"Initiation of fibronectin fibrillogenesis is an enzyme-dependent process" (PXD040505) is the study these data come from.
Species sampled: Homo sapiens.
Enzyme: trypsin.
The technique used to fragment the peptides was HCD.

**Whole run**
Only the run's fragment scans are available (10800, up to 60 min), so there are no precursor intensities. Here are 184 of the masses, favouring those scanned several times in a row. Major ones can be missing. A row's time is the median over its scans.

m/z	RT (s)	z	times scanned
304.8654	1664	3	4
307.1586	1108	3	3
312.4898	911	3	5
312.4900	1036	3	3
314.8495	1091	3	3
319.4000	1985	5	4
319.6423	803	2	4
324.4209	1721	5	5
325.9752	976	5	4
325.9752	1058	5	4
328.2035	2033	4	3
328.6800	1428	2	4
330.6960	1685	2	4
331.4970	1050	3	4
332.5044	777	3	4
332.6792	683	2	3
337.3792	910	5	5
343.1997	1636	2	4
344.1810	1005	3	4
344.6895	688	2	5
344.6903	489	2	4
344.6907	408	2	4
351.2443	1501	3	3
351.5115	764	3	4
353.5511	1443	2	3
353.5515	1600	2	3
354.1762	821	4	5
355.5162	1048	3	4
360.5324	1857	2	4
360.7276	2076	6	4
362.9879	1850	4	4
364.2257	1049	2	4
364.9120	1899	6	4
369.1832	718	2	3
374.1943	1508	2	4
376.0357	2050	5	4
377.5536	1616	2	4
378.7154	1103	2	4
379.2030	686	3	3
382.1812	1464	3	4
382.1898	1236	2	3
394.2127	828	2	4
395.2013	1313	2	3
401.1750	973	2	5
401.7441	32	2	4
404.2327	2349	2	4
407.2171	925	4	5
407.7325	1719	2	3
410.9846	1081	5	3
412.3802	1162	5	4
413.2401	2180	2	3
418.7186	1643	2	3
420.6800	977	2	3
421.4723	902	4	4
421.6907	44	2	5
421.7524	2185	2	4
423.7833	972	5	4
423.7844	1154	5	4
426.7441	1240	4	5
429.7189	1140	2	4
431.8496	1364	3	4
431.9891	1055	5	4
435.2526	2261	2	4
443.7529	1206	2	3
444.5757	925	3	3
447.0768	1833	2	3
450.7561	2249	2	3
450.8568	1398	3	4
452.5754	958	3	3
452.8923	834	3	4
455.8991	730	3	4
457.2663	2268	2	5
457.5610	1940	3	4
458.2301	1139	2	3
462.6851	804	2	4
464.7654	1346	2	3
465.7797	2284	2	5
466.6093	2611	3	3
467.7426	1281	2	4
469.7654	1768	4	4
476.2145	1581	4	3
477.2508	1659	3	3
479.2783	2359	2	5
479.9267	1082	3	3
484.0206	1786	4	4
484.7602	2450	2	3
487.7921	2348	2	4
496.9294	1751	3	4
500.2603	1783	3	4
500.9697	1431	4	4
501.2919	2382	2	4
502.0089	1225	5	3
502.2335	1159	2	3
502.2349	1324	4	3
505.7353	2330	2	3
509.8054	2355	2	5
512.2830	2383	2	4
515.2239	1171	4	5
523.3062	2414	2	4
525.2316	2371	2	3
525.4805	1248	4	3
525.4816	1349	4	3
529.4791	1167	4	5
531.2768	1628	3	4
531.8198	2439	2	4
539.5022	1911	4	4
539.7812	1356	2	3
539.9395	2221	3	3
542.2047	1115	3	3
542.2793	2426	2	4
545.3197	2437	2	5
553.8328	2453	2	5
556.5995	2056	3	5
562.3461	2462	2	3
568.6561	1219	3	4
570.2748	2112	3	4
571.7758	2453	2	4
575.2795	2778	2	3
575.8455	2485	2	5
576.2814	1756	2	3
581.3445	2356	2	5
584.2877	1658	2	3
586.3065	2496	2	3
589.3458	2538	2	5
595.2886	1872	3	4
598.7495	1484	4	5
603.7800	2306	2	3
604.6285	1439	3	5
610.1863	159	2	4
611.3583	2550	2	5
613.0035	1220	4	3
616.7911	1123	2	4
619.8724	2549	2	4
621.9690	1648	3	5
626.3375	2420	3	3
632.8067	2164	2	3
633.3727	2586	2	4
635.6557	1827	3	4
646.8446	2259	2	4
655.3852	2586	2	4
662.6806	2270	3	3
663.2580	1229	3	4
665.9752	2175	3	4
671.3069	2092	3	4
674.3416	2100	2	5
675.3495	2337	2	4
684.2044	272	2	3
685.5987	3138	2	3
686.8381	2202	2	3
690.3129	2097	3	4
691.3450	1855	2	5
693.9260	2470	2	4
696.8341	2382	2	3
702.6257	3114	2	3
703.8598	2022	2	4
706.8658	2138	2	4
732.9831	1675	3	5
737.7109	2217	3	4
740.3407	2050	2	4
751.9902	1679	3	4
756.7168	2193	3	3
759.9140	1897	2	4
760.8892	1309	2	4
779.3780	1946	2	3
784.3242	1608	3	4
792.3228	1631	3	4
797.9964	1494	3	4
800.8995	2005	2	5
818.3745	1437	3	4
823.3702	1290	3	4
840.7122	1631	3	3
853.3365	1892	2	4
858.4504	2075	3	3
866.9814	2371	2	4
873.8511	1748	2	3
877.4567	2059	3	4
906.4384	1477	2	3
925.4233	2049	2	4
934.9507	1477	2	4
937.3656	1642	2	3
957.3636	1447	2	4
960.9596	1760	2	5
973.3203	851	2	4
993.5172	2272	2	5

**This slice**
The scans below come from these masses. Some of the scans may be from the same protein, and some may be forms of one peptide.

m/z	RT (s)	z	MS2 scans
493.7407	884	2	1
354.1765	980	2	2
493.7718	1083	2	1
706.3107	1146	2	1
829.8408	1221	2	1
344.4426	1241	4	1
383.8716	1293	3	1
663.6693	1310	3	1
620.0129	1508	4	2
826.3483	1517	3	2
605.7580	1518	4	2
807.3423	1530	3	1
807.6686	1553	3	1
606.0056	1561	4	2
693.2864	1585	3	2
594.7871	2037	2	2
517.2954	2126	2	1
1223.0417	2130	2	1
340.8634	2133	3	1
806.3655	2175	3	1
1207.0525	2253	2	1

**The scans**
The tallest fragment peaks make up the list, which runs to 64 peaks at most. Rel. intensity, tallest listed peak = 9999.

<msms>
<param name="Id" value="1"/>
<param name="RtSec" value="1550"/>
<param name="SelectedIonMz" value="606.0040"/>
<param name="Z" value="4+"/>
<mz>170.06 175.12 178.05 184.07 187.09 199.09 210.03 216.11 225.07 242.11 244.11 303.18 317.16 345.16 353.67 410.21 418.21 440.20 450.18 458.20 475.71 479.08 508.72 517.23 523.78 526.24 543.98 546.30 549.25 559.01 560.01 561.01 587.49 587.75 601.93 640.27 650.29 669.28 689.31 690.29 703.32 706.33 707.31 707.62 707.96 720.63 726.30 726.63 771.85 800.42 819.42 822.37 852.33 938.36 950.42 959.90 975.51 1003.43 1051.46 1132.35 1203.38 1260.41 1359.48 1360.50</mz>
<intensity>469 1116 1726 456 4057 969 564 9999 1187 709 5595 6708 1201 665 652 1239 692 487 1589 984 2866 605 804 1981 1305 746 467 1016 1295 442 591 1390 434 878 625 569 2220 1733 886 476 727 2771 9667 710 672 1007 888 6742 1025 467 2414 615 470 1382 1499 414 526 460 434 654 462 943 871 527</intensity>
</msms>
Fragment matches: 175.12: y(1)+ +R; 303.18: y(2)+ +Q; 418.21: y(3)+ +D; 546.30: y(4)+ +K; 706.33: y(5)+ +C(+57.02); 353.67: y(5)++; 819.42: y(6)+ +I; 410.21: y(6)++; 975.51: y(8)+ +GV; 523.78: y(9)++ +A; 703.32: y(12)++ +DED; 771.85: y(13)++ +H; 822.37: y(14)++ +T; 601.93: y(15)+++ +C(+57.02); 959.90: y(16)++ +D; 640.27: y(16)+++; 1003.43: y(17)++ +S; 669.28: y(17)+++; 707.62: y(18)+++ +N(+0.98); 726.63: y(19)+++ +G; 244.11: b(2)+ +GW; 1260.41: b(11)+; 938.36: b(17)++; 689.31: y(5)-NH3+; 345.16: y(5)-NH3++; 216.11: a(2)+
Peptide matches:
- GWGN(+0.98)SDC(+57.02)THDEDAGVIC(+57.02)KDQR	fair
- GWGNSDC(+57.02)THDEDAGVIC(+57.02)KDQR at M+1	speculative
From: Lysyl oxidase homolog 3 (LOXL3, P58215)

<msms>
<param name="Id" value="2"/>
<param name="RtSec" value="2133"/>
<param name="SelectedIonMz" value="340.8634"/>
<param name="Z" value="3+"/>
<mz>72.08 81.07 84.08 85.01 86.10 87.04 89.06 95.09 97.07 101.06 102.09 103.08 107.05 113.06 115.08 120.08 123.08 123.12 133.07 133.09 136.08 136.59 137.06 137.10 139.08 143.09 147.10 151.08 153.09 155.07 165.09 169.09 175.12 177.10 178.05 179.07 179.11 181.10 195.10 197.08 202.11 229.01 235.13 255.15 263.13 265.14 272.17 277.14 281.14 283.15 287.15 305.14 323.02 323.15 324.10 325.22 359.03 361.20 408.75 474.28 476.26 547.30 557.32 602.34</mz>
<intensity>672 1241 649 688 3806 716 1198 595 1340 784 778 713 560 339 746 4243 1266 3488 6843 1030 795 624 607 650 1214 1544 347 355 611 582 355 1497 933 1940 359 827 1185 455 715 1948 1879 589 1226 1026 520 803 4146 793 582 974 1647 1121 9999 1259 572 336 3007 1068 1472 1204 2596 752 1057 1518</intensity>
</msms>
Fragment matches: 175.12: y(1)+ +R; 272.17: y(2)+ +P; 136.59: y(2)++; 476.26: y(4)+ +GF; 547.30: y(5)+ +A; 408.75: y(7)++ +RL; 361.20: b(2)+ +(+57.02)-FR; 181.10: b(2)++; 474.28: b(3)+ +L; 602.34: b(5)+ +AG; 255.15: y(2)-NH3+; 177.10: a(1)+; 86.10: Imm-L/I; 120.08: Imm-F
Peptide matches:
- (+57.02)-FRLAGFPR	fair
From: Lysyl oxidase homolog 3 (LOXL3, P58215), if the peptide is right

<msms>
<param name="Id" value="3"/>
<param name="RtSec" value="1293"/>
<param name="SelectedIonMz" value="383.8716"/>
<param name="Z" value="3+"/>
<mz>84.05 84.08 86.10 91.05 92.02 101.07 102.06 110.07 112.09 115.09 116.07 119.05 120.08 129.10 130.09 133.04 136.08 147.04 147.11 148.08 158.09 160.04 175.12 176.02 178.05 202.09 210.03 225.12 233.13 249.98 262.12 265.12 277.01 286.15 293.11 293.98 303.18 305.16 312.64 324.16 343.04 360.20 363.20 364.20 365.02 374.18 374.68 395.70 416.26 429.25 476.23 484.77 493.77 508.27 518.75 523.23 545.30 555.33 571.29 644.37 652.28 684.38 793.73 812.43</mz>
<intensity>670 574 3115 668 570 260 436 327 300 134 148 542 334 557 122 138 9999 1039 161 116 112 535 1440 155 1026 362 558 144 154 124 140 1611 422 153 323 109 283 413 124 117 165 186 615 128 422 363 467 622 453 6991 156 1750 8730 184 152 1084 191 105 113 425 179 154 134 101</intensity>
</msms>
Fragment matches: 175.12: y(1)+ +R; 303.18: y(2)+ +Q; 416.26: y(3)+ +I; 545.30: y(4)+ +E; 644.37: y(5)+ +V; 429.25: y(7)++ +GR; 493.77: y(8)++ +E; 293.11: b(2)+ +YE; 158.09: y(1)-NH3+; 286.15: y(2)-NH3+; 484.77: y(8)-H2O++; 265.12: a(2)+; 84.05: Imm-E-H2O; 86.10: Imm-L/I; 101.07: Imm-Q; 102.06: Imm-E; 112.09: Imm-R-NH3; 136.08: Imm-Y
Peptide matches:
- YEGRVEIQR	firm
From: Lysyl oxidase homolog 3 (LOXL3, P58215)

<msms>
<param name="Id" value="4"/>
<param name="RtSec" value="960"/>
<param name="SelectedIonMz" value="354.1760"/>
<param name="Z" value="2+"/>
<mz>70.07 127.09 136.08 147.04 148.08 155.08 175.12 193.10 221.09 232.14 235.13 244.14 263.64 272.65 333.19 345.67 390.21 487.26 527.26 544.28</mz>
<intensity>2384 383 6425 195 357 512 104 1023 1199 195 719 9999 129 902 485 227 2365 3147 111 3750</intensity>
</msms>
Fragment matches: 175.12: y(1)+ +R; 232.14: y(2)+ +G; 333.19: y(3)+ +T; 390.21: y(4)+ +G; 487.26: y(5)+ +P; 244.14: y(5)++; 544.28: y(6)+ +G; 272.65: y(6)++; 221.09: b(2)+ +YG; 235.13: y(5)-H2O++; 527.26: y(6)-NH3+; 263.64: y(6)-H2O++; 193.10: a(2)+; 345.67: p-NH3++; 127.09: GP-CO internal; 155.08: GP internal; 70.07: Imm-P; 136.08: Imm-Y
Peptide matches:
- YGPGTGR	firm
From: Lysyl oxidase homolog 3 (LOXL3, P58215)

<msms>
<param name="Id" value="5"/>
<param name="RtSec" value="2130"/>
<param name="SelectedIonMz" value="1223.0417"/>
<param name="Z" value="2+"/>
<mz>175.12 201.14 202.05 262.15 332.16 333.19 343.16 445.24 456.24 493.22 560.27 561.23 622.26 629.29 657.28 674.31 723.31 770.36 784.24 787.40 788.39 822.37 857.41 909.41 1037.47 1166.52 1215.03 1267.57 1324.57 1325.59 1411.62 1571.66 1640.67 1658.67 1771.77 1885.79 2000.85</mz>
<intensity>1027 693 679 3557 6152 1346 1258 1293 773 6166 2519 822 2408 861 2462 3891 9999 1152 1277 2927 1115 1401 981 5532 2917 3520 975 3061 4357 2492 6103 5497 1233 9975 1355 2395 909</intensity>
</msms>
Fragment matches: 175.12: y(1)+ +R; 262.15: y(2)+ +S; 333.19: y(3)+ +A; 493.22: y(4)+ +C(+57.02); 622.26: y(5)+ +E; 723.31: y(6)+ +T; 822.37: y(7)+ +V; 909.41: y(8)+ +S; 1037.47: y(9)+ +Q; 1166.52: y(10)+ +E; 1267.57: y(11)+ +T; 1324.57: y(12)+ +G; 1411.62: y(13)+ +S; 1571.66: y(14)+ +C(+57.02); 1658.67: y(15)+ +S; 1771.77: y(16)+ +L; 1885.79: y(17)+ +N; 2000.85: y(18)+ +D; 332.16: b(2)+ +IW(+31.99); 445.24: b(3)+ +L; 560.27: b(4)+ +D; 674.31: b(5)+ +N; 787.40: b(6)+ +L; 1640.67: y(15)-H2O+; 657.28: b(5)-NH3+; 770.36: b(6)-NH3+; 857.41: b(7)-NH3+; 343.16: LDN internal; 456.24: LDNL internal
Peptide matches:
- IW(+31.99)LDNLSC(+57.02)SGTEQSVTEC(+57.02)ASR	good
From: Lysyl oxidase homolog 3 (LOXL3, P58215)

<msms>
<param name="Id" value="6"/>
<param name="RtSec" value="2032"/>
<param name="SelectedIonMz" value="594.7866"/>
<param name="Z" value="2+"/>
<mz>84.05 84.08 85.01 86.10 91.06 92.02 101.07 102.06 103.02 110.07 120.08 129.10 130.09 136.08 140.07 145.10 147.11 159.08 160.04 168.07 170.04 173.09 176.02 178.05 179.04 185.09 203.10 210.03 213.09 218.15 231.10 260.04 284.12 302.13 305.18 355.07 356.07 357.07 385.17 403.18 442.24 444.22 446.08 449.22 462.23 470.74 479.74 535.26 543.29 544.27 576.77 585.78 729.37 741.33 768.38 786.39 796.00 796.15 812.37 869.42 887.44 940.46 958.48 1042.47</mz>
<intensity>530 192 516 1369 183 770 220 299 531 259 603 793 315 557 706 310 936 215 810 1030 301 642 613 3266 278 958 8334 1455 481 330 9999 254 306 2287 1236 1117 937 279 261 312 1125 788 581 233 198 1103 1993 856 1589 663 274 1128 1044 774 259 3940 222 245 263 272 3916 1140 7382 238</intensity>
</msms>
Fragment matches: 147.11: y(1)+ +K; 218.15: y(2)+ +A; 305.18: y(3)+ +S; 442.24: y(4)+ +H; 543.29: y(5)+ +T; 729.37: y(6)+ +W; 786.39: y(7)+ +G; 887.44: y(8)+ +T; 444.22: y(8)++; 958.48: y(9)+ +A; 479.74: y(9)++; 544.27: y(10)++ +E; 231.10: b(2)+ +TE; 302.13: b(3)+ +A; 403.18: b(4)+ +T; 1042.47: b(10)+; 129.10: y(1)-H2O+; 130.09: y(1)-NH3+; 768.38: y(7)-H2O+; 869.42: y(8)-H2O+; 940.46: y(9)-H2O+; 470.74: y(9)-H2O++; 535.26: y(10)-H2O++; 213.09: b(2)-H2O+; 284.12: b(3)-H2O+; 385.17: b(4)-H2O+; 203.10: a(2)+; 585.78: p-H2O++; 145.10: AT-CO internal; 159.08: TG internal; 173.09: AT internal; 84.05: Imm-E-H2O; 84.08: Imm-K-NH3; 102.06: Imm-E; 110.07: Imm-H
Peptide matches:
- TEATGWTHSAK	firm
From: Lysyl oxidase homolog 3 (LOXL3, P58215)

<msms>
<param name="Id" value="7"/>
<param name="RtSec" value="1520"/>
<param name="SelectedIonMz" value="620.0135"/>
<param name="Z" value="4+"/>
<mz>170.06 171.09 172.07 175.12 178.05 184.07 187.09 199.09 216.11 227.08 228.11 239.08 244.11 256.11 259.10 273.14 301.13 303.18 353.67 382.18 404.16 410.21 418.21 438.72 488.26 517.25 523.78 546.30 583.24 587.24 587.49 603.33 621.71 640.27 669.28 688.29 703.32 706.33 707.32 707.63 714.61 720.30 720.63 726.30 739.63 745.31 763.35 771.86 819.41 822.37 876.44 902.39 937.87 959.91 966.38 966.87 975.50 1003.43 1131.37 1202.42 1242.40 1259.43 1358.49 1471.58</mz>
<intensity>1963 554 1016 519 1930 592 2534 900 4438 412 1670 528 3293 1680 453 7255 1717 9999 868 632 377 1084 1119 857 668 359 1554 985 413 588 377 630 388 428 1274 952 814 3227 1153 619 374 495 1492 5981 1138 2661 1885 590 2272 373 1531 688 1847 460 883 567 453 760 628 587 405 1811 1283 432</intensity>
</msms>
Fragment matches: none
Peptide matches: unknown

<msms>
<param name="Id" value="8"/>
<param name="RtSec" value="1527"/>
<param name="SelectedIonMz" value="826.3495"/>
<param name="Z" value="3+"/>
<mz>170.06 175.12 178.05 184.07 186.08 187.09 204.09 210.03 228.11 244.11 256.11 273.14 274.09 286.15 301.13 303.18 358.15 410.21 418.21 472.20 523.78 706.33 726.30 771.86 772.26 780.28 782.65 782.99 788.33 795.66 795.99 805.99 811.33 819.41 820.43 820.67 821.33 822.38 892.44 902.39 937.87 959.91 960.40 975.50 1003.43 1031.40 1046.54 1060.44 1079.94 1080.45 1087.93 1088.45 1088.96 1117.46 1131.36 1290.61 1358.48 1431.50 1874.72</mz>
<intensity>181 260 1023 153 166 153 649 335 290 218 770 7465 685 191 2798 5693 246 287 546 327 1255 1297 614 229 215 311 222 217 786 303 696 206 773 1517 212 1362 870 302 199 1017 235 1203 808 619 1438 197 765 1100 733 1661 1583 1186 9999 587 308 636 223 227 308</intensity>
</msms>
Fragment matches: 175.12: y(1)+ +R; 303.18: y(2)+ +Q; 418.21: y(3)+ +D; 706.33: y(5)+ +C(+57.02)K; 819.41: y(6)+ +I; 410.21: y(6)++; 975.50: y(8)+ +GV; 1046.54: y(9)+ +A; 523.78: y(9)++; 1290.61: y(11)+ +ED; 771.86: y(13)++ +HD; 822.38: y(14)++ +T; 902.39: y(15)++ +C(+57.02); 959.91: y(16)++ +D; 1003.43: y(17)++ +S; 1060.44: y(18)++ +N; 1088.96: y(19)++ +G; 726.30: y(19)+++; 788.33: y(20)+++ +W; 301.13: b(2)+ +(+57.02)-GW; 358.15: b(3)+ +G; 472.20: b(4)+ +N; 1431.50: b(12)+; 780.28: b(14)++ +AG; 1087.93: b(19)++; 286.15: y(2)-NH3+; 1079.94: y(19)-H2O++; 1080.45: y(19)-NH3++; 273.14: a(2)+; 820.67: p-NH3+++; 244.11: WG internal
Peptide matches:
- (+57.02)-GWGNSDC(+57.02)THDEDAGVIC(+57.02)KDQR	tentative
From: Lysyl oxidase homolog 3 (LOXL3, P58215), if the peptide is right

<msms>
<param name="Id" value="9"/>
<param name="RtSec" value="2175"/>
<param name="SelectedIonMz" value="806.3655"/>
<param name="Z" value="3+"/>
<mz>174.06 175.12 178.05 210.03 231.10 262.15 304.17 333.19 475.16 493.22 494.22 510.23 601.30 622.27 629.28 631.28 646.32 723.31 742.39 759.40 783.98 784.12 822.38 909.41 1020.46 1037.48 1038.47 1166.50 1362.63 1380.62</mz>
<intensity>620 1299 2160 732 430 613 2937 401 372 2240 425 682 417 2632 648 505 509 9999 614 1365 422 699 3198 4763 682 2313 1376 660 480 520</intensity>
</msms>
Relative to scan 5, this peptide measures about 27.99 Da lighter. Shared peaks include scan 5's y(3)+, y(4)+, y(5)+, y(6)+, y(7)+, y(8)+, y(9)+ and y(10)+. Shifted by that mass: that scan's b(2)+ to 304.17, b(5)+ to 646.32, b(6)+ to 759.40.
Fragment matches: 175.12: y(1)+ +R; 262.15: y(2)+ +S; 333.19: y(3)+ +A; 493.22: y(4)+ +C(+57.02); 622.27: y(5)+ +E; 723.31: y(6)+ +T; 822.38: y(7)+ +V; 909.41: y(8)+ +S; 1037.48: y(9)+ +Q; 1166.50: y(10)+ +E; 304.17: b(2)+ +IW(+3.99); 646.32: b(5)+ +LDN; 759.40: b(6)+ +L; 1380.62: b(12)+; 1020.46: y(9)-NH3+; 510.23: y(9)-H2O++; 629.28: b(5)-NH3+; 742.39: b(6)-NH3+; 231.10: TE internal
Peptide matches:
- IW(+3.99)LDNLSC(+57.02)SGTEQSVTEC(+57.02)ASR	good
From: Lysyl oxidase homolog 3 (LOXL3, P58215)

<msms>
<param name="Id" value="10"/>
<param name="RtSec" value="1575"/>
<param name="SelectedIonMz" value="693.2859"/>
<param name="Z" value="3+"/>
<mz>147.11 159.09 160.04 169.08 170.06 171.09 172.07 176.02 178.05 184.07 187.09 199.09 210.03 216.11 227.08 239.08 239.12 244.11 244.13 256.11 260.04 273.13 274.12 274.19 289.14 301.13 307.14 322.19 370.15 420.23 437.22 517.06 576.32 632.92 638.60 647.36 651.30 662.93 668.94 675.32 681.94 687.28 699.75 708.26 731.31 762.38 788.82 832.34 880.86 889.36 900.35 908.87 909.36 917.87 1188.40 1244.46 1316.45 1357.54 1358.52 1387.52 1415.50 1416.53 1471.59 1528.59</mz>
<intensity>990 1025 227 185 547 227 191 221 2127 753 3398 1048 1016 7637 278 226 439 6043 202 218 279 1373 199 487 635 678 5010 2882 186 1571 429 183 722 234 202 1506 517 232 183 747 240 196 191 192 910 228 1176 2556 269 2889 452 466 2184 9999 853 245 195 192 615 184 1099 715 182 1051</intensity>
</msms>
Fragment matches: 147.11: y(1)+ +K; 307.14: y(2)+ +C(+57.02); 420.23: y(3)+ +I; 576.32: y(5)+ +GV; 647.36: y(6)+ +A; 762.38: y(7)+ +D; 651.30: y(11)++; 731.31: y(12)++ +C(+57.02); 788.82: y(13)++ +D; 832.34: y(14)++ +S; 889.36: y(15)++ +N; 917.87: y(16)++ +G; 244.11: b(2)+ +GW; 301.13: b(3)+ +G; 289.14: y(2)-H2O+; 437.22: y(8)-H2O++; 908.87: y(16)-H2O++; 909.36: y(16)-NH3++; 216.11: a(2)+; 273.13: a(3)+; 687.28: p-H2O+++; 172.07: GN internal; 274.12: IC(+57.02) internal; 159.09: Imm-W
Peptide matches:
- GWGNSDC(+57.02)TH(+57.02)DEDAGVIC(+57.02)K	tentative
- GWGNSDC(+57.02)THDE(+57.02)DAGVIC(+57.02)K	speculative
- GWGNSDC(+57.02)THD(+57.02)EDAGVIC(+57.02)K	speculative
From: Lysyl oxidase homolog 3 (LOXL3, P58215), if the peptide is right

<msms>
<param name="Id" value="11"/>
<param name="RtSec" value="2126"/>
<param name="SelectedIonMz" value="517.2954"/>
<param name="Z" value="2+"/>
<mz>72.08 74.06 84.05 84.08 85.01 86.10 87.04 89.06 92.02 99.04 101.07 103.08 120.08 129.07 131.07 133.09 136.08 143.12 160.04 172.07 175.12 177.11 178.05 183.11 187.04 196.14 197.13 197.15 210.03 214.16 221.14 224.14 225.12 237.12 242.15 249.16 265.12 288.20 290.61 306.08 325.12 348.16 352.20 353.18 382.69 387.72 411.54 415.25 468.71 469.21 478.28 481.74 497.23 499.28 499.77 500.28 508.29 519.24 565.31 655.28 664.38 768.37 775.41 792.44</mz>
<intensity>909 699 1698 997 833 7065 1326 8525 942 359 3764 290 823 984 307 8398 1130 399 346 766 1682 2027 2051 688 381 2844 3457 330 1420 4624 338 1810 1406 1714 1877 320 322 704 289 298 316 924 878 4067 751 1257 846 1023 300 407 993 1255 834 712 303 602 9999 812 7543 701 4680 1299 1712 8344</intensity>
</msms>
Fragment matches: 175.12: y(1)+ +R; 288.20: y(2)+ +L; 478.28: y(3)+ +W(+3.99); 565.31: y(4)+ +S; 664.38: y(5)+ +V; 792.44: y(6)+ +Q; 242.15: b(2)+ +QI; 775.41: y(6)-NH3+; 387.72: y(6)-H2O++; 224.14: b(2)-H2O+; 225.12: b(2)-NH3+; 352.20: b(3)-H2O+; 353.18: b(3)-NH3+; 101.07: a(1)+; 214.16: a(2)+; 508.29: p-H2O++; 72.08: Imm-V; 84.05: Imm-Q-NH3; 86.10: Imm-L/I
Peptide matches:
- QIQVSW(+3.99)LR	good
From: Immunoglobulin heavy constant mu (IGHM, P01871)

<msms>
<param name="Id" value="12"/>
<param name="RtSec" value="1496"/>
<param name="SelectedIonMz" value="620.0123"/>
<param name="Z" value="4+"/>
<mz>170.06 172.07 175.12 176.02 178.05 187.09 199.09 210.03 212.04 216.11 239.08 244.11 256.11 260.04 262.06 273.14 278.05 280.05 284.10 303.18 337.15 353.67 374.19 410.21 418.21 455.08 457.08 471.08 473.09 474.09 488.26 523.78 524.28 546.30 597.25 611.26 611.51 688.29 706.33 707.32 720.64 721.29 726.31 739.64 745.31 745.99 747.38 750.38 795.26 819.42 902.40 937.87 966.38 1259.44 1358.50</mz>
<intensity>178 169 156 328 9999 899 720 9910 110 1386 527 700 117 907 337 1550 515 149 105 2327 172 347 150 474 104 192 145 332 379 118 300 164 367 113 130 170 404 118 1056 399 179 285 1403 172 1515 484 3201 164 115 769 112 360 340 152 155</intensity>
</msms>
Fragment matches: 175.12: y(1)+ +R; 303.18: y(2)+ +Q; 418.21: y(3)+ +D; 546.30: y(4)+ +K; 706.33: y(5)+ +C(+57.02); 353.67: y(5)++; 819.42: y(6)+ +I; 410.21: y(6)++; 488.26: y(8)++ +GV; 523.78: y(9)++ +A; 902.40: y(15)++; 688.29: y(17)+++ +SD(+57.02); 726.31: y(18)+++ +N; 745.31: y(19)+++ +G; 244.11: b(2)+ +GW; 966.38: b(17)++; 216.11: a(2)+; 273.14: a(3)+
Peptide matches:
- GWGNSD(+57.02)C(+57.02)THDEDAGVIC(+57.02)KDQR	speculative
- GWGNSDC(+57.02)THDED(+57.02)AGVIC(+57.02)KDQR	speculative
- GWGNSDC(+57.02)TH(+57.02)DEDAGVIC(+57.02)KDQR	speculative
- GWGNSDC(+57.02)THDE(+57.02)DAGVIC(+57.02)KDQR	speculative
From: Lysyl oxidase homolog 3 (LOXL3, P58215), if the peptide is right

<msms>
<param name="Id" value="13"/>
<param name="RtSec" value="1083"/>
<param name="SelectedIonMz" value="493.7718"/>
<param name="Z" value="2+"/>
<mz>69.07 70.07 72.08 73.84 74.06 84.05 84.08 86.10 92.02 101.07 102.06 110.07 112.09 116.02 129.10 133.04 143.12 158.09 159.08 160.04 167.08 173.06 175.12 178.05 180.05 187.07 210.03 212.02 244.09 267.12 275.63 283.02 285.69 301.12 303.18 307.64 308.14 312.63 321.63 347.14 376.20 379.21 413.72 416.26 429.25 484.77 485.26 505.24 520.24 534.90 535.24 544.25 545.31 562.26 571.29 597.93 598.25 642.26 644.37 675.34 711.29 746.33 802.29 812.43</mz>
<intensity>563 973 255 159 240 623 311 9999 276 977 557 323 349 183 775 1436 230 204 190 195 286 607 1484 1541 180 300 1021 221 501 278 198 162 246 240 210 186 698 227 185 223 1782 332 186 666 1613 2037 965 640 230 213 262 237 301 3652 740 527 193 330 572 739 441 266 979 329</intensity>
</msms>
Compared with scan 3, the neutral mass is about 163.06 Da lighter. Shared peaks include that scan's y(1)+, y(2)+, y(3)+, y(4)+, y(5)+ and y(7)++.
Fragment matches: 175.12: y(1)+ +R; 303.18: y(2)+ +Q; 416.26: y(3)+ +I; 545.31: y(4)+ +E; 644.37: y(5)+ +V; 429.25: y(7)++ +GR; 187.07: b(2)+ +EG; 571.29: b(5)+ +RVE; 812.43: b(7)+ +IQ; 158.09: y(1)-NH3+; 102.06: a(1)+; 159.08: a(2)+; 484.77: p-H2O++; 485.26: p-NH3++; 72.08: Imm-V; 84.05: Imm-E-H2O; 86.10: Imm-L/I; 101.07: Imm-Q; 112.09: Imm-R-NH3
Peptide matches:
- EGRVEIQR	firm
From: Lysyl oxidase homolog 3 (LOXL3, P58215)

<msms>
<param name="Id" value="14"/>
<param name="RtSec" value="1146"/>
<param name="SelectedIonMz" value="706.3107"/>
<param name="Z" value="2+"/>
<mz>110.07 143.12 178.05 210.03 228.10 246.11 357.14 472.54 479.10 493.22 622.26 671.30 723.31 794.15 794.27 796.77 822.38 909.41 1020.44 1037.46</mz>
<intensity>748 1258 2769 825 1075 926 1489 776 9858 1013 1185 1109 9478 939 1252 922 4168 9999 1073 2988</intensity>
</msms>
Compared with scan 9, the neutral mass is about 1005.47 Da lighter. Shared peaks include that scan's y(4)+, y(5)+, y(6)+, y(7)+, y(8)+ and y(9)+.
Fragment matches: 493.22: y(4)+; 622.26: y(5)+ +E; 723.31: y(6)+ +T; 822.38: y(7)+ +V; 909.41: y(8)+ +S; 1037.46: y(9)+ +Q; 246.11: b(3)+ +SGT; 1020.44: y(9)-NH3+; 228.10: b(3)-H2O+; 357.14: b(4)-H2O+; 671.30: b(7)-H2O+
Peptide matches:
- SGTEQSVTEC(+57.02)ASR	firm
From: Lysyl oxidase homolog 3 (LOXL3, P58215)

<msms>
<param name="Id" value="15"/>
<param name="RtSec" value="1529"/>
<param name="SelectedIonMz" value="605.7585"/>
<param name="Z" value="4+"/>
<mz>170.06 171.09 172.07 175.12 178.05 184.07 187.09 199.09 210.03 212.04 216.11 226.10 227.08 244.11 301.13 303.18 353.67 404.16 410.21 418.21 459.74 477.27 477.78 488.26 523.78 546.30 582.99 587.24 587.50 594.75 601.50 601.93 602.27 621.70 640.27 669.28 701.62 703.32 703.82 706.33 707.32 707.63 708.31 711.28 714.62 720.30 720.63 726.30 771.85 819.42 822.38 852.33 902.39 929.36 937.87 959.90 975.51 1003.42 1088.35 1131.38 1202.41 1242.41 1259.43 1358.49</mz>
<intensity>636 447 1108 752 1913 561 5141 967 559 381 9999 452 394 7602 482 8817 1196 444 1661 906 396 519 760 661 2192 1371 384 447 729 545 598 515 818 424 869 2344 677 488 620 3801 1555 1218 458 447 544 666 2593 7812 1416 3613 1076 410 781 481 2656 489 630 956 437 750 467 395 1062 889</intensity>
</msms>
Fragment matches: 175.12: y(1)+ +R; 303.18: y(2)+ +Q; 418.21: y(3)+ +D; 546.30: y(4)+ +K; 706.33: y(5)+ +C(+57.02); 353.67: y(5)++; 819.42: y(6)+ +I; 410.21: y(6)++; 459.74: y(7)++ +V; 975.51: y(8)+ +G; 488.26: y(8)++; 523.78: y(9)++ +A; 703.32: y(12)++ +DED; 771.85: y(13)++ +H; 822.38: y(14)++ +T; 902.39: y(15)++ +C(+57.02); 601.93: y(15)+++; 959.90: y(16)++ +D; 640.27: y(16)+++; 1003.42: y(17)++ +S; 669.28: y(17)+++; 726.30: y(19)+++ +GN; 244.11: b(2)+ +GW; 301.13: b(3)+ +G; 1259.43: b(11)+; 937.87: b(17)++; 226.10: b(2)-H2O+; 1242.41: b(11)-NH3+; 621.70: b(11)-NH3++; 929.36: b(17)-NH3++; 216.11: a(2)+; 601.50: p-NH3++++; 172.07: GN internal; 404.16: C(+57.02)KD internal; 602.27: y(15)+++ isotope; 703.82: y(12)++ isotope
Peptide matches:
- GWGNSDC(+57.02)THDEDAGVIC(+57.02)KDQR	firm
From: Lysyl oxidase homolog 3 (LOXL3, P58215)

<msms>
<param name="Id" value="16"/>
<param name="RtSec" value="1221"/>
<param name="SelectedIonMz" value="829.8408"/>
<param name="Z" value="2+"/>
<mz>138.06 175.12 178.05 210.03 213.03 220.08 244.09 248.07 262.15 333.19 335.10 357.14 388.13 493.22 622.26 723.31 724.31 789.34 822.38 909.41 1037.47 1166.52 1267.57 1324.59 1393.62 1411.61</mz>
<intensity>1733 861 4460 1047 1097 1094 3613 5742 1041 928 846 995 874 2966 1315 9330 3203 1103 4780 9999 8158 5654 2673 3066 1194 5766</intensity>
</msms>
Relative to scan 14, this peptide measures about 247.06 Da heavier. Recurring here: that scan's y(4)+, y(5)+, y(6)+, y(7)+, y(8)+ and y(9)+.
Fragment matches: 175.12: y(1)+ +R; 262.15: y(2)+ +S; 333.19: y(3)+ +A; 493.22: y(4)+ +C(+57.02); 622.26: y(5)+ +E; 723.31: y(6)+ +T; 822.38: y(7)+ +V; 909.41: y(8)+ +S; 1037.47: y(9)+ +Q; 1166.52: y(10)+ +E; 1267.57: y(11)+ +T; 1324.59: y(12)+ +G; 1411.61: y(13)+ +S; 248.07: b(2)+ +SC(+57.02); 335.10: b(3)+ +S; 1393.62: y(13)-H2O+; 220.08: a(2)+
Peptide matches:
- SC(+57.02)SGTEQSVTEC(+57.02)ASR	firm
From: Lysyl oxidase homolog 3 (LOXL3, P58215)

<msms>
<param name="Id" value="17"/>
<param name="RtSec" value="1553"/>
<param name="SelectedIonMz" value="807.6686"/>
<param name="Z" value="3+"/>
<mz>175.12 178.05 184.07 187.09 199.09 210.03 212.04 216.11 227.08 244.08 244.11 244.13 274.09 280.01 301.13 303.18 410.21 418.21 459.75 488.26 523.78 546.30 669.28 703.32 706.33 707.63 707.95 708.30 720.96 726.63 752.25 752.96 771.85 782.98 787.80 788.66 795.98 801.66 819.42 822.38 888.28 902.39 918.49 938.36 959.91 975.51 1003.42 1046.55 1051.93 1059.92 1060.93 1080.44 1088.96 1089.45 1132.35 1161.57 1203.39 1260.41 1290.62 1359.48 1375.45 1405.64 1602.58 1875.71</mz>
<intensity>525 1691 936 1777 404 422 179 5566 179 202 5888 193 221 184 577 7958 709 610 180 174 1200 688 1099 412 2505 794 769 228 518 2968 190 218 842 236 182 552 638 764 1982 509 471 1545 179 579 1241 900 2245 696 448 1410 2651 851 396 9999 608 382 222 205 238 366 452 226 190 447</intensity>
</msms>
Against scan 15, this peptide measures about 0.98 Da heavier. The peaks in common include that scan's y(8)++, y(9)++, y(12)++, y(13)++, y(14)++, y(15)++, y(16)++ and y(17)++. Moved by the same mass, divided by the ion's charge: scan 15's b(11)+ to 1260.41, b(17)++ to 938.36.
Fragment matches: 175.12: y(1)+ +R; 303.18: y(2)+ +Q; 418.21: y(3)+ +D; 546.30: y(4)+ +K; 706.33: y(5)+ +C(+57.02); 819.42: y(6)+ +I; 410.21: y(6)++; 918.49: y(7)+ +V; 459.75: y(7)++; 975.51: y(8)+ +G; 488.26: y(8)++; 1046.55: y(9)+ +A; 523.78: y(9)++; 1161.57: y(10)+ +D; 1290.62: y(11)+ +E; 1405.64: y(12)+ +D; 703.32: y(12)++; 771.85: y(13)++ +H; 822.38: y(14)++ +T; 902.39: y(15)++ +C(+57.02); 959.91: y(16)++ +D; 1003.42: y(17)++ +S; 1060.93: y(18)++ +N(+0.98); 707.63: y(18)+++; 1089.45: y(19)++ +G; 788.66: y(20)+++ +W; 244.11: b(2)+ +GW; 301.13: b(3)+ +G; 1260.41: b(11)+; 1375.45: b(12)+ +D; 752.25: b(14)++ +AG; 1602.58: b(15)+ +V; 1875.71: b(17)+ +IC(+57.02); 938.36: b(17)++; 1059.92: b(19)++ +KD; 1051.93: y(18)-H2O++; 1080.44: y(19)-H2O++; 216.11: a(2)+; 801.66: p-H2O+++
Peptide matches:
- GWGN(+0.98)SDC(+57.02)THDEDAGVIC(+57.02)KDQR	firm
From: Lysyl oxidase homolog 3 (LOXL3, P58215)

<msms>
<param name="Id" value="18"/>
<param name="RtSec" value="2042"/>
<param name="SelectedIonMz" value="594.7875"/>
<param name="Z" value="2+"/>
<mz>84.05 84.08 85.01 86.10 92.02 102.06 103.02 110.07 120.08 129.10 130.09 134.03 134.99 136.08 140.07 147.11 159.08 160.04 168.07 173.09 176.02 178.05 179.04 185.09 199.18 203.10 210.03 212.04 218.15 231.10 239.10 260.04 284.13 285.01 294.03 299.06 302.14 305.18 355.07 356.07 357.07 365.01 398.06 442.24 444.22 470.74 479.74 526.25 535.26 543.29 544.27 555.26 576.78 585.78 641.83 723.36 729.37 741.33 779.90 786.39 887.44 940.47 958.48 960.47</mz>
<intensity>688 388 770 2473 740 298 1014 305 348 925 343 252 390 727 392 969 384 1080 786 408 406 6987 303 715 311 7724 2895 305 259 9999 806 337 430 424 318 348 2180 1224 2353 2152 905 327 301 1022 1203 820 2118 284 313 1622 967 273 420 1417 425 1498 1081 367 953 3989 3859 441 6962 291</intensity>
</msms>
The same precursor as scan 6 and at about the same time. Shared peaks include that scan's y(5)+, y(6)+, y(7)+, y(8)+, y(8)++, y(9)+, y(9)++ and y(10)++.
Fragment matches: 147.11: y(1)+ +K; 218.15: y(2)+ +A; 305.18: y(3)+ +S; 442.24: y(4)+ +H; 543.29: y(5)+ +T; 729.37: y(6)+ +W; 786.39: y(7)+ +G; 887.44: y(8)+ +T; 444.22: y(8)++; 958.48: y(9)+ +A; 479.74: y(9)++; 544.27: y(10)++ +E; 231.10: b(2)+ +TE; 302.14: b(3)+ +A; 129.10: y(1)-H2O+; 130.09: y(1)-NH3+; 940.47: y(9)-H2O+; 470.74: y(9)-H2O++; 535.26: y(10)-H2O++; 284.13: b(3)-H2O+; 203.10: a(2)+; 585.78: p-H2O++; 159.08: TG internal; 173.09: AT internal; 84.05: Imm-E-H2O; 84.08: Imm-K-NH3; 102.06: Imm-E; 110.07: Imm-H
Peptide matches:
- TEATGWTHSAK	firm
From: Lysyl oxidase homolog 3 (LOXL3, P58215)

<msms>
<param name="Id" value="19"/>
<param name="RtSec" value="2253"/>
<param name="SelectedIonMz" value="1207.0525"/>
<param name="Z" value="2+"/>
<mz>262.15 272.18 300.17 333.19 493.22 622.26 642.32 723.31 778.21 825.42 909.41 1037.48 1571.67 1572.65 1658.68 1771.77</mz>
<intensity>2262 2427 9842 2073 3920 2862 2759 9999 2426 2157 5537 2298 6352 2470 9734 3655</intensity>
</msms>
Compared with scan 9, this peptide measures about 3.98 Da lighter. Recurring here: that scan's y(2)+, y(3)+, y(4)+, y(5)+, y(6)+, y(8)+ and y(9)+. Moved by the same mass: scan 9's b(5)+ to 642.32.
Fragment matches: 262.15: y(2)+ +SR; 333.19: y(3)+ +A; 493.22: y(4)+ +C(+57.02); 622.26: y(5)+ +E; 723.31: y(6)+ +T; 909.41: y(8)+ +SV; 1037.48: y(9)+ +Q; 1571.67: y(14)+; 1658.68: y(15)+ +S; 1771.77: y(16)+ +L; 300.17: b(2)+ +IW; 642.32: b(5)+ +LDN; 825.42: b(7)-NH3+; 272.18: a(2)+
Peptide matches:
- IWLDNLSC(+57.02)SGTEQSVTEC(+57.02)ASR	firm
From: Lysyl oxidase homolog 3 (LOXL3, P58215)

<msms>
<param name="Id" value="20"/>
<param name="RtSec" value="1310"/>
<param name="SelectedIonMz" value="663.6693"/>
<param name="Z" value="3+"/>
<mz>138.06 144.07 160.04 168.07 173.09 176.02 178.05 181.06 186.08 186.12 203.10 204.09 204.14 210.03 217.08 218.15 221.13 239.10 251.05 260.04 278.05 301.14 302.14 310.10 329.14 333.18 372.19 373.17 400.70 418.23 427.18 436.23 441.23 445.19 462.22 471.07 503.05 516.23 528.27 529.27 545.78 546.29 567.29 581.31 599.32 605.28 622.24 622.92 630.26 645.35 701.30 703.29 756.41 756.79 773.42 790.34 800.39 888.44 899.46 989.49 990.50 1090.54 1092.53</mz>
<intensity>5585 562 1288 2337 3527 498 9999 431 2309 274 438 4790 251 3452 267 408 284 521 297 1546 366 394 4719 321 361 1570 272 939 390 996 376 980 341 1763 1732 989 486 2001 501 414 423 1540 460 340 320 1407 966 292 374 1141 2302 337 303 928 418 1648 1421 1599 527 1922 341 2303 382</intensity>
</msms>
Fragment matches: 218.15: y(2)+ +AK; 418.23: y(4)+ +AE; 546.29: y(5)+ +Q; 645.35: y(6)+ +V; 773.42: y(7)+ +Q; 888.44: y(8)+ +D; 989.49: y(9)+ +T; 1090.54: y(10)+ +T; 545.78: y(10)++; 372.19: b(3)+ +(+57.02)-EGK; 599.32: b(5)+ +QV; 800.39: b(8)+ +GSG; 400.70: b(8)++; 899.46: b(9)+ +V; 528.27: y(5)-H2O+; 529.27: y(5)-NH3+; 581.31: b(5)-H2O+; 441.23: b(9)-H2O++
Peptide matches:
- (+57.02)-EGKQVGSGVTTDQVQAEAK	speculative
- EGK(+57.02)QVGSGVTTDQVQAEAK	speculative
- E(+57.02)GKQVGSGVTTDQVQAEAK	speculative
From: Immunoglobulin heavy constant mu (IGHM, P01871) (or a close relative), if the peptide is right

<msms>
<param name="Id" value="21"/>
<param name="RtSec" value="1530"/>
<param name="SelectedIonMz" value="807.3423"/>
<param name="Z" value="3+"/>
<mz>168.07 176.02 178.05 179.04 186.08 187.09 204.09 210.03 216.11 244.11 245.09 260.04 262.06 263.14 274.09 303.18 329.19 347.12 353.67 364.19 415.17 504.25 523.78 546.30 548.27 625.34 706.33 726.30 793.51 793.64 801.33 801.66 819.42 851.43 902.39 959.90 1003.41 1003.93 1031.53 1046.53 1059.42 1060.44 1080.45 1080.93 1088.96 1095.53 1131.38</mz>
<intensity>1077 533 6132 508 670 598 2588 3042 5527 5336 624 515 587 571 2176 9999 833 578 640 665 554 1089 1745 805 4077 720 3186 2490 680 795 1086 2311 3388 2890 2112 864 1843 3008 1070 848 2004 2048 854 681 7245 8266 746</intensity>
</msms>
The same neutral mass as scan 15, in a different charge state and at about the same time. Shared peaks include that scan's y(5)+, y(5)++, y(6)+, y(9)++, y(15)++, y(16)++, y(17)++ and y(19)+++.
Fragment matches: 303.18: y(2)+ +QR; 546.30: y(4)+ +KD; 706.33: y(5)+ +C(+57.02); 353.67: y(5)++; 819.42: y(6)+ +I; 1046.53: y(9)+ +AGV; 523.78: y(9)++; 902.39: y(15)++; 959.90: y(16)++ +D; 1003.41: y(17)++ +S; 1060.44: y(18)++ +N; 1088.96: y(19)++ +G; 726.30: y(19)+++; 244.11: b(2)+ +GW; 415.17: b(4)+ +GN; 1059.42: b(19)++; 1080.45: y(19)-NH3++; 216.11: a(2)+; 801.33: p-H2O+++; 801.66: p-NH3+++
Peptide matches:
- GWGNSDC(+57.02)THDEDAGVIC(+57.02)KDQR	firm
From: Lysyl oxidase homolog 3 (LOXL3, P58215)

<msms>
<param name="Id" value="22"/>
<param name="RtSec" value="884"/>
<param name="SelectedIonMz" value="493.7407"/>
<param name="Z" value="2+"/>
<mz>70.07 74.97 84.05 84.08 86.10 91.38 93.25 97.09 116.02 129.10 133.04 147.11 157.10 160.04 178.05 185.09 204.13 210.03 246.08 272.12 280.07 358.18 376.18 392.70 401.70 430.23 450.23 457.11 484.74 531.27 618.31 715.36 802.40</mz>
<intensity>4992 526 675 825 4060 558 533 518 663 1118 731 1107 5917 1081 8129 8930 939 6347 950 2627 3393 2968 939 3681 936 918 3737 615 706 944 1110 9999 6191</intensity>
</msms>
Fragment matches: 147.11: y(1)+ +K; 430.23: y(4)+ +GPE; 531.27: y(5)+ +T; 618.31: y(6)+ +S; 715.36: y(7)+ +P; 358.18: y(7)++; 802.40: y(8)+ +S; 401.70: y(8)++; 450.23: y(9)++ +P; 185.09: b(2)+ +SP; 272.12: b(3)+ +S; 129.10: y(1)-H2O+; 392.70: y(8)-H2O++; 157.10: a(2)+; 484.74: p-H2O++; 70.07: Imm-P; 84.05: Imm-E-H2O; 84.08: Imm-K-NH3
Peptide matches:
- SPSPSTGPEK	firm
From: Lysyl oxidase homolog 3 (LOXL3, P58215)

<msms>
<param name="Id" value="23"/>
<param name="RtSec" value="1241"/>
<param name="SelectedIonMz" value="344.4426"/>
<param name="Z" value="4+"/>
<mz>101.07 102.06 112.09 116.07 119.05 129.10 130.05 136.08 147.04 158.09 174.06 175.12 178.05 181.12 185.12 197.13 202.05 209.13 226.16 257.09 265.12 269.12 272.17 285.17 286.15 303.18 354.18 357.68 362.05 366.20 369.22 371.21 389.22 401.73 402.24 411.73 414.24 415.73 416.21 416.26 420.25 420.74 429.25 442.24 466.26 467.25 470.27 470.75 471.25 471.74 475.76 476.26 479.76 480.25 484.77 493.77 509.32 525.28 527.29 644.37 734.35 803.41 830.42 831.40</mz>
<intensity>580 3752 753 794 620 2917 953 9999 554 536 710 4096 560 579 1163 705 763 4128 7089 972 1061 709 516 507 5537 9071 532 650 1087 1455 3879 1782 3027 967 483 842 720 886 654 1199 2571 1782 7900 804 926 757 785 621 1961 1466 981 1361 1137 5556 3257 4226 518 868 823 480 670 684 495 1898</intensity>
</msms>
Compared with scan 3, this peptide measures about 225.15 Da heavier. The peaks in common include that scan's y(1)+, y(2)+, y(3)+, y(5)+, y(7)++ and y(8)++.
Fragment matches: 175.12: y(1)+ +R; 303.18: y(2)+ +Q; 416.26: y(3)+ +I; 644.37: y(5)+ +VE; 429.25: y(7)++ +GR; 493.77: y(8)++ +E; 226.16: b(2)+ +KP; 389.22: b(3)+ +Y; 366.20: b(6)++ +EGR; 415.73: b(7)++ +V; 480.25: b(8)++ +E; 158.09: y(1)-NH3+; 285.17: y(2)-H2O+; 286.15: y(2)-NH3+; 527.29: y(4)-H2O+; 420.25: y(7)-H2O++; 420.74: y(7)-NH3++; 484.77: y(8)-H2O++; 209.13: b(2)-NH3+; 371.21: b(3)-H2O+; 357.68: b(6)-NH3++; 471.25: b(8)-H2O++; 471.74: b(8)-NH3++; 442.24: EGRV internal; 101.07: Imm-Q; 102.06: Imm-E; 112.09: Imm-R-NH3; 136.08: Imm-Y
Peptide matches:
- KPYEGRVEIQR	firm
From: Lysyl oxidase homolog 3 (LOXL3, P58215)

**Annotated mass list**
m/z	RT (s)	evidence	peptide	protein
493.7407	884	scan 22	SPSPSTGPEK	LOXL3
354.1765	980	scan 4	YGPGTGR	LOXL3
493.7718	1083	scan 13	EGRVEIQR	LOXL3
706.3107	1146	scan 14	SGTEQSVTEC(+57.02)ASR	LOXL3
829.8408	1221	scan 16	SC(+57.02)SGTEQSVTEC(+57.02)ASR	LOXL3
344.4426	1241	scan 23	KPYEGRVEIQR	LOXL3
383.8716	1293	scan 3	YEGRVEIQR	LOXL3
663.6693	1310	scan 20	(+57.02)-EGKQVGSGVTTDQVQAEAK (only a guess)	IGHM (or a close relative), if the peptide is right
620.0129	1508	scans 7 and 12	GWGNSD(+57.02)C(+57.02)THDEDAGVIC(+57.02)KDQR (only a guess)	LOXL3, if the peptide is right
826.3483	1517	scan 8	(+57.02)-GWGNSDC(+57.02)THDEDAGVIC(+57.02)KDQR (uncertain)	LOXL3, if the peptide is right
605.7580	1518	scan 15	GWGNSDC(+57.02)THDEDAGVIC(+57.02)KDQR	LOXL3
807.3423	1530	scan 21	GWGNSDC(+57.02)THDEDAGVIC(+57.02)KDQR	LOXL3
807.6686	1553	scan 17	GWGN(+0.98)SDC(+57.02)THDEDAGVIC(+57.02)KDQR	LOXL3
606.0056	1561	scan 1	GWGN(+0.98)SDC(+57.02)THDEDAGVIC(+57.02)KDQR (uncertain)	LOXL3
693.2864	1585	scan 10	GWGNSDC(+57.02)TH(+57.02)DEDAGVIC(+57.02)K (only a guess)	LOXL3, if the peptide is right
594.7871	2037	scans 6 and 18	TEATGWTHSAK	LOXL3
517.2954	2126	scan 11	QIQVSW(+3.99)LR	IGHM
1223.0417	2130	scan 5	IW(+31.99)LDNLSC(+57.02)SGTEQSVTEC(+57.02)ASR	LOXL3
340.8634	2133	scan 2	(+57.02)-FRLAGFPR (uncertain)	LOXL3, if the peptide is right
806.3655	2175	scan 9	IW(+3.99)LDNLSC(+57.02)SGTEQSVTEC(+57.02)ASR	LOXL3
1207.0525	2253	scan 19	IWLDNLSC(+57.02)SGTEQSVTEC(+57.02)ASR	LOXL3

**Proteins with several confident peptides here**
- Scans 1, 3, 4, 5, 6, 9, 13, 14, 15, 16, 17, 18, 19, 21, 22 and 23: 10 peptides of Lysyl oxidase homolog 3 (LOXL3, P58215). These scans cover residues 26-35, 52-62 and 89-148 of its 753 residues. Scans 2, 8, 10 and 12 may belong here too.